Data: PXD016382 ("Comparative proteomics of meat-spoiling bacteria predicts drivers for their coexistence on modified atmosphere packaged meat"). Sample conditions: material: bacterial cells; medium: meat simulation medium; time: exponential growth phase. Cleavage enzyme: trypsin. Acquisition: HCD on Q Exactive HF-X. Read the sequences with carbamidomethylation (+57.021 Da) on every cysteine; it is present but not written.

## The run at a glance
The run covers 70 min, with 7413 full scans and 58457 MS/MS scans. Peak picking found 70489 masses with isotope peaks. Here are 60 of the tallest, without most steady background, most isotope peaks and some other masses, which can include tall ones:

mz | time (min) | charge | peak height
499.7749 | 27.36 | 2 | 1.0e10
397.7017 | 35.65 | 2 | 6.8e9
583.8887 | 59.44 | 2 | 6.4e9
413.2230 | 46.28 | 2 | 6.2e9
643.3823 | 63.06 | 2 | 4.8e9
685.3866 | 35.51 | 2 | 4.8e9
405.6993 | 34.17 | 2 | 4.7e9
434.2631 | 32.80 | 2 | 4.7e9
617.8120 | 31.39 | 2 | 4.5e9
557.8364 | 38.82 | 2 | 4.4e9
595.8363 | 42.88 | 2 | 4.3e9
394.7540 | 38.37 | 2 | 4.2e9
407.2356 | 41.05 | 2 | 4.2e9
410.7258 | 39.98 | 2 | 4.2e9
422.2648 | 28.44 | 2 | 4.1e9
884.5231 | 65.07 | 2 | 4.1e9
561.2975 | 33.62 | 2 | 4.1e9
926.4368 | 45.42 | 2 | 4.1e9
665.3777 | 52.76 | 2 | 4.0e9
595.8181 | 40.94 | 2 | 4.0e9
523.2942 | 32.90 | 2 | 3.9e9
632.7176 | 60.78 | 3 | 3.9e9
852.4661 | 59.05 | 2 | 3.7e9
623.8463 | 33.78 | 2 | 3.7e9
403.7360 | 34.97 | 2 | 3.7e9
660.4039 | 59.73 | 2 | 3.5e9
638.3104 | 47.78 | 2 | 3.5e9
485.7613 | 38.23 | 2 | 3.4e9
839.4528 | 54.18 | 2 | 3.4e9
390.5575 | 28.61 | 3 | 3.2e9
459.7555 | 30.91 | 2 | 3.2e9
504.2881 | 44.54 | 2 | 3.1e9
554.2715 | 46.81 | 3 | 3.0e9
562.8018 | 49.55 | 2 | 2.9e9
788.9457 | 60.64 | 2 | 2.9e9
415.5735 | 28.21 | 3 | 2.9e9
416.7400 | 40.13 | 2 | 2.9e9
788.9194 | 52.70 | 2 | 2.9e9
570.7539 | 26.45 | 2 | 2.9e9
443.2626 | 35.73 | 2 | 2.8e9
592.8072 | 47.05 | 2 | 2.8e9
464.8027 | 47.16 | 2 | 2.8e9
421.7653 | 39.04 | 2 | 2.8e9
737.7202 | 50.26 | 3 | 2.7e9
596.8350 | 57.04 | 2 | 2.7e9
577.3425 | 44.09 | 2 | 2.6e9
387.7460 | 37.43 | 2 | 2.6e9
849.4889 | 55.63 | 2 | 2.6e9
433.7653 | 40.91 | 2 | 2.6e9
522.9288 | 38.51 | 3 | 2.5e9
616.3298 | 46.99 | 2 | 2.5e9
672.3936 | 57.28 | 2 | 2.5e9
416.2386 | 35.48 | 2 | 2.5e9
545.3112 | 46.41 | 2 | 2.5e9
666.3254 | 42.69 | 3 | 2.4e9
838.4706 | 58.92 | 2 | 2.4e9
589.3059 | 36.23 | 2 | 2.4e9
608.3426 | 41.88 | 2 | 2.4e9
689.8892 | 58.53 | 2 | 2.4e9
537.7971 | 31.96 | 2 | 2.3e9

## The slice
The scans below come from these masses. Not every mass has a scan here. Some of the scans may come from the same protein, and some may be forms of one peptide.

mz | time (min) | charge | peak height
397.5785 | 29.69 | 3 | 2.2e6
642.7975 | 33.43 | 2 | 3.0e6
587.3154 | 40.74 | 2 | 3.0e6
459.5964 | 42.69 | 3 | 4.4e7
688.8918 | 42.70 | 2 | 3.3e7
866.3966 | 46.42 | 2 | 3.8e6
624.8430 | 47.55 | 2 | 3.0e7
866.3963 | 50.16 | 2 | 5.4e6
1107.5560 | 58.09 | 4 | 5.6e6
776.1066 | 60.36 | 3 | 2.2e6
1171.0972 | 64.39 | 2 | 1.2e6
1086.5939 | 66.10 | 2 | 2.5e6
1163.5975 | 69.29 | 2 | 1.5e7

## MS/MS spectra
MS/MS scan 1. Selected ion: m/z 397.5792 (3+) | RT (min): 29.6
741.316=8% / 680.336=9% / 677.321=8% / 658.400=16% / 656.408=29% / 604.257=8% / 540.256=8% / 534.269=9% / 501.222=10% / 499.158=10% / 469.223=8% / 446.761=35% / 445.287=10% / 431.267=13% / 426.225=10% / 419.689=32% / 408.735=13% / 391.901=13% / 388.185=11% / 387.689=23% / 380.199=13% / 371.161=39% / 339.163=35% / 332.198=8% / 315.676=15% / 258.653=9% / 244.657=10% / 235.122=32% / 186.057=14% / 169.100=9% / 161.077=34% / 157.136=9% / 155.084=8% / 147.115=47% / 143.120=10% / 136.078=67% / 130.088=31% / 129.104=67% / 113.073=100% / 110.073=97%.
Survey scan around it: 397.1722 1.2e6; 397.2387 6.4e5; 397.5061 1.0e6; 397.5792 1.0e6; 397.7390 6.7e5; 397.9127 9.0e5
Assignments:
ion	m/z
y1	147.115
y3	332.198
y6	658.400
y8++	446.761
y1-NH3	130.088
b2-NH3	169.100
b5-NH3++	258.653
b6-NH3++	315.676
p-NH3+++	391.901
imm H	110.073
What it could be:
1. KGIPHNVLNAK, high

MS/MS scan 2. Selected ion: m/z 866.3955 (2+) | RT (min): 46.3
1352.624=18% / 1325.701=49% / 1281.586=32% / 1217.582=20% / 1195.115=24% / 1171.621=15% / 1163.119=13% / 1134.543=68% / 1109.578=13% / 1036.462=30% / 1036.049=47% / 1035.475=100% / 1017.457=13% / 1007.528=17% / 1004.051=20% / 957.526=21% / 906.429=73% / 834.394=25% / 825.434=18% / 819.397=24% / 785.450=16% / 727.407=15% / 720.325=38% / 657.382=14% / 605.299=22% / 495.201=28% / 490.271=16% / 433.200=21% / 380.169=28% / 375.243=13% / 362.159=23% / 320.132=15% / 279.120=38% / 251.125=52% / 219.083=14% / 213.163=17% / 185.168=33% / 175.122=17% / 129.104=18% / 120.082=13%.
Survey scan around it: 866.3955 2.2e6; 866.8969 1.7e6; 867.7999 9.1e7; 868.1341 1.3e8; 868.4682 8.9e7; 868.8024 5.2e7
Assignments:
ion	m/z
y1	175.122
y3	375.243
y4	490.271
y5	605.299
y6	720.325
y7	819.397
y8	906.429
y9	1035.475
y10	1134.543
y11	1281.586
y12	1352.624
b2	279.120
b3	380.169
y9-H2O	1017.457
y11-CH4SO	1217.582
b3-H2O	362.159
b4-H2O	433.200
a2	251.125
p-CH4SO++	834.394
internal AM[Oxidation]	219.083
internal TAM[Oxidation]	320.132
imm F	120.082
What it could be:
1. MFTAM[Oxidation]VESVDDDVTR, very high

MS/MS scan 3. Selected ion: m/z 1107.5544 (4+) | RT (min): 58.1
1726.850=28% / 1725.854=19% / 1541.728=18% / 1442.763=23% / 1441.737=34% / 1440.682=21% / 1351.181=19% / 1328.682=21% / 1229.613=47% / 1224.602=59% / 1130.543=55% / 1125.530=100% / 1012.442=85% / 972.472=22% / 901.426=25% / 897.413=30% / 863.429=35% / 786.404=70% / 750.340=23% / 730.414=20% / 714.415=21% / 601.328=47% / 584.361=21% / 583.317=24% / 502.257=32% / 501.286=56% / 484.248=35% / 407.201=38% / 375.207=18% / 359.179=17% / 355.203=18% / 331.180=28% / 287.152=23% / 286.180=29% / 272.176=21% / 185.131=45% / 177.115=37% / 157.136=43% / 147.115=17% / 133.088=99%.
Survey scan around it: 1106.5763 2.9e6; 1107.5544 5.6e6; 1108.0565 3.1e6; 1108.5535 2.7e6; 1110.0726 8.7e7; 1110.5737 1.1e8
Assignments: none
What it could be: not identified

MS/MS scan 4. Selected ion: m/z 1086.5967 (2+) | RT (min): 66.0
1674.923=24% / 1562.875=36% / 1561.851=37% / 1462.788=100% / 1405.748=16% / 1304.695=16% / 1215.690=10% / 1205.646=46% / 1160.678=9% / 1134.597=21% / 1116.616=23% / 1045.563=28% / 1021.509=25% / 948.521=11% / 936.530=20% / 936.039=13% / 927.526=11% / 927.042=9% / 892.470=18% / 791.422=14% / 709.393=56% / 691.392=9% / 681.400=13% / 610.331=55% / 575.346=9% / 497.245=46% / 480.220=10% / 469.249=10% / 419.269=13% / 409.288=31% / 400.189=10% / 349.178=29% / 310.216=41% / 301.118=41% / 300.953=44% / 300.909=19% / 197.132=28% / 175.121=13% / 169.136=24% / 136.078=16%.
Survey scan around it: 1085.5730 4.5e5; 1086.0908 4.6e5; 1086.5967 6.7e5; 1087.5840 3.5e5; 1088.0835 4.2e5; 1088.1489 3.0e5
Assignments:
ion	m/z
y3	349.178
y5	575.346
y7	791.422
y8	892.470
y9	1021.509
y10	1134.597
y11	1205.646
y12	1304.695
y13	1405.748
y14	1462.788
y15	1561.851
y16	1674.923
y18++	936.039
b3	301.118
b5	497.245
b6	610.331
b7	709.393
y18-H2O++	927.042
y18-NH3++	927.526
b5-NH3	480.220
b7-H2O	691.392
b10-H2O	948.521
a5	469.249
a7	681.400
internal PV-CO	169.136
internal PV	197.132
internal PVL	310.216
internal PVLV	409.288
What it could be:
1. N[Deamidated]GQPVLVGTVAIETSELISDK selected as M+1, high
2. NGQ[Deamidated]PVLVGTVAIETSELISDK selected as M+1, very low

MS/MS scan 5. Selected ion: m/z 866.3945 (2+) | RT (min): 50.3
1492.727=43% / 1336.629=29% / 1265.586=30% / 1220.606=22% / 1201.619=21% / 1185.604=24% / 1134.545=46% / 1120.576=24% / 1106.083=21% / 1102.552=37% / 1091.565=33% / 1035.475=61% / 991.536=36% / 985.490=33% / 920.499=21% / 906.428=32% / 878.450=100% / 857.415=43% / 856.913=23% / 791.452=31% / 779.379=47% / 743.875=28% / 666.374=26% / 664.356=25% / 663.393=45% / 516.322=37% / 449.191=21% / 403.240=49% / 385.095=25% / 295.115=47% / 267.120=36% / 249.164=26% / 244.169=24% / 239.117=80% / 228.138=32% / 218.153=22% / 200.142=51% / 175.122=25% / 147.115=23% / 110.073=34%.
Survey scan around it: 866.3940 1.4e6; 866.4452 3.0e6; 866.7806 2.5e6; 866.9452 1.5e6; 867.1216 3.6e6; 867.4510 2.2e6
The same precursor as scan 2, but 4 min later. A modification may sit on another residue here, which would move the fragments between the two sites. The peaks in common include that scan's y1, y8, y9 and y10.
Assignments:
ion	m/z
y1	175.122
y8	906.428
y9	1035.475
y10	1134.545
y11	1265.586
y12	1336.629
b2	295.115
b4-H2O	449.191
a2	267.120
What it could be:
1. M[Oxidation]FTAMVESVDDDVTR, very high

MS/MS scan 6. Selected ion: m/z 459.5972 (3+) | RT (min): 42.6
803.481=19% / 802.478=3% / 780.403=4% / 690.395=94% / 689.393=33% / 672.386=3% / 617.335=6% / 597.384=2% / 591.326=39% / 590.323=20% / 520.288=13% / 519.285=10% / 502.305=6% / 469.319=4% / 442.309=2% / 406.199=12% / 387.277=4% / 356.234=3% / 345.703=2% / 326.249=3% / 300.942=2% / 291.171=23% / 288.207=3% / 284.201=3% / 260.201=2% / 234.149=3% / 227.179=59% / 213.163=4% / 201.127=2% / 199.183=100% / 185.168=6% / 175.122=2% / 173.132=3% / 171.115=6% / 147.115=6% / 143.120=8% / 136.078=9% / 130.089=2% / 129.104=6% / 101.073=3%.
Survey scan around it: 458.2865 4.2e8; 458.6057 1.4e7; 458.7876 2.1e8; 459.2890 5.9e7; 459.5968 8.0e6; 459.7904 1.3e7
Assignments:
ion	m/z
y1	175.122
y2	288.207
y3	387.277
y4	502.305
y5	617.335
y6	780.403
b3	356.234
b4	469.319
b5	597.384
imm Q	101.073
imm Y	136.078
What it could be:
1. KQVLQYDDVLR, high
Further peaks fit a co-eluting peptide: ILVAIDGSK (2+, m/z 458.29): y1 147.115, b2 227.179, y2 234.149, y3 291.171, b3 326.249, y4 406.199, y5 519.285, y6 590.323, y7 689.393, y8 802.478

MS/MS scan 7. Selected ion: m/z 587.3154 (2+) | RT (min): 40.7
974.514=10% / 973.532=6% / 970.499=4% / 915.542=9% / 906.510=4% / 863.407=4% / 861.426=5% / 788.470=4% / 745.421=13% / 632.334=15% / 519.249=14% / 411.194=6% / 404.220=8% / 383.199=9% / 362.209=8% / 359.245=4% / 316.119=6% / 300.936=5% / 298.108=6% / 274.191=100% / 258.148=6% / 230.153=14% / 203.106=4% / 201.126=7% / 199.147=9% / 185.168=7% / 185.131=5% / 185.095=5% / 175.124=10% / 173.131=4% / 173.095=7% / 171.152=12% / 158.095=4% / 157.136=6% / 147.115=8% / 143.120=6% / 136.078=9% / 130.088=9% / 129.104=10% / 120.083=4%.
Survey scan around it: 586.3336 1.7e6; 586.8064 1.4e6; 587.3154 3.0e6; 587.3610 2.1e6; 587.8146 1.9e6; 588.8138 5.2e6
Assignments:
ion	m/z
y1	147.115
y4	404.220
y5	519.249
y6	632.334
y7	745.421
y9	973.532
b3	316.119
y1-H2O	129.104
y1-NH3	130.088
y2-H2O	258.148
b3-H2O	298.108
b4-H2O	411.194
a2	173.095
What it could be:
1. EADIIIN[Deamidated]AGEK, very high

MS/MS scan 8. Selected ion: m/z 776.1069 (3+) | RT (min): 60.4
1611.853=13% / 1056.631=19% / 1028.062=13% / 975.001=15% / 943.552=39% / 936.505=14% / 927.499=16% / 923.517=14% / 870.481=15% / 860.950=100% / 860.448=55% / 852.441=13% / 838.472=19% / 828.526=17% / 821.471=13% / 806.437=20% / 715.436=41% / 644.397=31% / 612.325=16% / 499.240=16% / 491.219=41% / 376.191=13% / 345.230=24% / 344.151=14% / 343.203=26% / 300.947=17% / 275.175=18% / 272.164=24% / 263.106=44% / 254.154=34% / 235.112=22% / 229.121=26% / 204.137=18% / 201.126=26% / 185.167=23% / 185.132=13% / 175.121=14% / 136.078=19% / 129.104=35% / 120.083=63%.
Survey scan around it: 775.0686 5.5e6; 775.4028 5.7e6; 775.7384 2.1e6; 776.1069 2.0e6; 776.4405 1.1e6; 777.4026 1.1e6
Assignments:
ion	m/z
y1	175.121
y3	345.230
y5	644.397
y6	715.436
y7	828.526
y8	943.552
y9	1056.631
y15++	870.481
y18++	1028.062
b3	272.164
b4	343.203
b15	1611.853
b15++	806.437
y16-NH3++	927.499
b3-H2O	254.154
b9-NH3	923.517
What it could be:
1. ASLALMKPQNSEIDIAWLGIR, high

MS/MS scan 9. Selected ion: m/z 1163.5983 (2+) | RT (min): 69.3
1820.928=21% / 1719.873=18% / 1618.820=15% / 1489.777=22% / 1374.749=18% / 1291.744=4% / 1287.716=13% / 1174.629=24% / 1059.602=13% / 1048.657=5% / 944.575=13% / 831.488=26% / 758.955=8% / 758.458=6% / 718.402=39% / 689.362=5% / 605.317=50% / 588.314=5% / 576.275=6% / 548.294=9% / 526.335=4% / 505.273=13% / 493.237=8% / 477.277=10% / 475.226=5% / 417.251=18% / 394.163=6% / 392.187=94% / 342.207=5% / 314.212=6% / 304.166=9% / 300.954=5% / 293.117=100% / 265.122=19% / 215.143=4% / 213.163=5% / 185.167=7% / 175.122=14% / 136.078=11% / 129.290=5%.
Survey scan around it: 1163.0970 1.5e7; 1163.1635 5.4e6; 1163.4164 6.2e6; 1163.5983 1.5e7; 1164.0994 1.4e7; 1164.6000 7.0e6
Assignments:
ion	m/z
y1	175.122
y2	304.166
y3	417.251
y4	548.294
y5	605.317
y6	718.402
y7	831.488
y8	944.575
y9	1059.602
y10	1174.629
y11	1287.716
y12	1374.749
y13	1489.777
y14	1618.820
y15	1719.873
y16	1820.928
b2	293.117
b3	392.187
b4	505.273
b5-H2O	588.314
b6-H2O	689.362
a2	265.122
a4	477.277
internal VI-CO	185.167
internal VI	213.163
internal IT	215.143
internal VIT	314.212
internal EVI	342.207
imm Y	136.078
What it could be:
1. YEVITTEDSLDDIILGMIER selected as M+1, very high

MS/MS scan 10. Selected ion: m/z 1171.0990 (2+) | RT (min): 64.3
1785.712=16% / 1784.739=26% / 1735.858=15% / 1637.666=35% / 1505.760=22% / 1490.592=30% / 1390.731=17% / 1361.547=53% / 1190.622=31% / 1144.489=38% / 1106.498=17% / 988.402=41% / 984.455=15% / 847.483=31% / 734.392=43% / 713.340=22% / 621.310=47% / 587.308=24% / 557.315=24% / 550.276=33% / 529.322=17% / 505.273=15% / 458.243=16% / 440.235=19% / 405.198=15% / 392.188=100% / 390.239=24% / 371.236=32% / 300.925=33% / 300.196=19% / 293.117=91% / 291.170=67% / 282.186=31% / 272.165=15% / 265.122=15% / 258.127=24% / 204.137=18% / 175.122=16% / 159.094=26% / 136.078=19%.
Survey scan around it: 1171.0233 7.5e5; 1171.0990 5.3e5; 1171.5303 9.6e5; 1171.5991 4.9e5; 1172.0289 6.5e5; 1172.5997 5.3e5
Assignments:
ion	m/z
y1	175.122
y5	621.310
y6	734.392
y7	847.483
y10	1190.622
y12	1390.731
y13	1505.760
y15	1735.858
b2	293.117
b3	392.188
b4	505.273
y10-NH3++	587.308
a2	265.122
imm Y	136.078
What it could be:
1. YEVITTEDSLDDIILGM[Oxidation]IER, very high
Further peaks fit a co-eluting peptide: VSIAWFFEGCGVCDYCVSGK (2+, m/z 1171.02): y2 204.137, y3 291.170, b3 300.196, b4 371.236, y4 390.239, y5 550.276, b5 557.315, y6 713.340, y8 988.402, y10 1144.489, y12 1361.547, y13 1490.592, y14 1637.666, y15 1784.739

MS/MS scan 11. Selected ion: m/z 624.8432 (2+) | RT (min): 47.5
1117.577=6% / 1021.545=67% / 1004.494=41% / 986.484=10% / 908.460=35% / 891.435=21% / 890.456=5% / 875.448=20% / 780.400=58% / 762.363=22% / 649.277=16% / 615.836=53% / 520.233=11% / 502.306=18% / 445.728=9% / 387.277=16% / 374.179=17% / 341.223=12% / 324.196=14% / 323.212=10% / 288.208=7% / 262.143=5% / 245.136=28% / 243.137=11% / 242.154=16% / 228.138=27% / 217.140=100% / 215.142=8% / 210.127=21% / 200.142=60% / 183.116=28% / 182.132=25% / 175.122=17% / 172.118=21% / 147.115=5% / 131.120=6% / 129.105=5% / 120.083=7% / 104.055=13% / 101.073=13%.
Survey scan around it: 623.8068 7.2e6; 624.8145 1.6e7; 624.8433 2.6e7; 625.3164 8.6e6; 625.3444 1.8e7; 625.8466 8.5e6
Relative to scan 6, the neutral mass is about 128.10 Da lighter. Shared peaks include scan 6's y1, y2, y3, y4 and y6. Shifted by that mass: that scan's b3 to 228.138 (b2 here), b4 to 341.223 (b3 here).
Assignments:
ion	m/z
y1	175.122
y2	288.208
y3	387.277
y4	502.306
y6	780.400
y7	908.460
y8	1021.545
b2	228.138
b3	341.223
y7-H2O	890.456
y7-NH3	891.435
y7-H2O++	445.728
b2-H2O	210.127
b3-H2O	323.212
b3-NH3	324.196
a1	101.073
a2	200.142
p-H2O++	615.836
internal LQ	242.154
What it could be:
1. QVLQYDDVLR, very high

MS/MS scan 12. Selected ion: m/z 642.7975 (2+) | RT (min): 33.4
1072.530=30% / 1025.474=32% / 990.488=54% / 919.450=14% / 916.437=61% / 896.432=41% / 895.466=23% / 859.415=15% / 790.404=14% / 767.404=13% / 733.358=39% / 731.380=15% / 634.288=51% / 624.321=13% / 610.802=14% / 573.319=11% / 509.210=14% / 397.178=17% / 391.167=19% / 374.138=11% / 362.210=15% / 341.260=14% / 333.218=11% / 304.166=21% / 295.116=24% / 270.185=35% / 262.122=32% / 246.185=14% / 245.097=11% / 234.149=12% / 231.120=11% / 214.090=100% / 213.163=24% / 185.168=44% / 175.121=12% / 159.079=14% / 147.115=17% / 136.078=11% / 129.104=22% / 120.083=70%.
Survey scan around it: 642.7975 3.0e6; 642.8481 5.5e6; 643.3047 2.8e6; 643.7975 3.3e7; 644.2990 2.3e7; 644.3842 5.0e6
Assignments:
ion	m/z
y1	147.115
y2	234.149
y3	362.210
y7	790.404
y8	919.450
y9	990.488
b2	295.116
y1-H2O	129.104
p-CH4SO++	610.802
p-NH3++	634.288
imm F	120.083
What it could be:
1. FM[Oxidation]AEDEAIQSK, high

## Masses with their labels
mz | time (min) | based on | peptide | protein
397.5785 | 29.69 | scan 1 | KGIPHNVLNAK | secA
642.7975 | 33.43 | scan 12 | FM[Oxidation]AEDEAIQSK | secA
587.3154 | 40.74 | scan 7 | EADIIIN[Deamidated]AGEK | secA
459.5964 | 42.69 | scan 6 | KQVLQYDDVLR | secA
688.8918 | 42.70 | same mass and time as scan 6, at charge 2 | KQVLQYDDVLR | secA
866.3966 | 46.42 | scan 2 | MFTAM[Oxidation]VESVDDDVTR | secA
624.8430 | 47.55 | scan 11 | QVLQYDDVLR | secA
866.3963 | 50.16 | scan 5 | M[Oxidation]FTAMVESVDDDVTR | secA
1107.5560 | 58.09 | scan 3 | unknown | -
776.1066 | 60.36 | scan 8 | ASLALMKPQNSEIDIAWLGIR | Sigma factor regulator C-terminal domain-containing protein (A0A1D2LK05)
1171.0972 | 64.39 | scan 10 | YEVITTEDSLDDIILGM[Oxidation]IER | secA
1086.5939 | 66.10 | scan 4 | N[Deamidated]GQPVLVGTVAIETSELISDK selected as M+1 | secA
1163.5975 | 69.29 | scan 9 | YEVITTEDSLDDIILGMIER selected as M+1 | secA

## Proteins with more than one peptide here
- Scans 1, 2, 4, 5, 6, 7, 9, 10, 11 and 12: 8 peptides of Protein translocase subunit SecA (secA, A0A1D2LTI2). These scans cover residues 427-447, 451-461, 466-476, 560-570, 592-602, 613-632 and 757-771 of its 836 residues.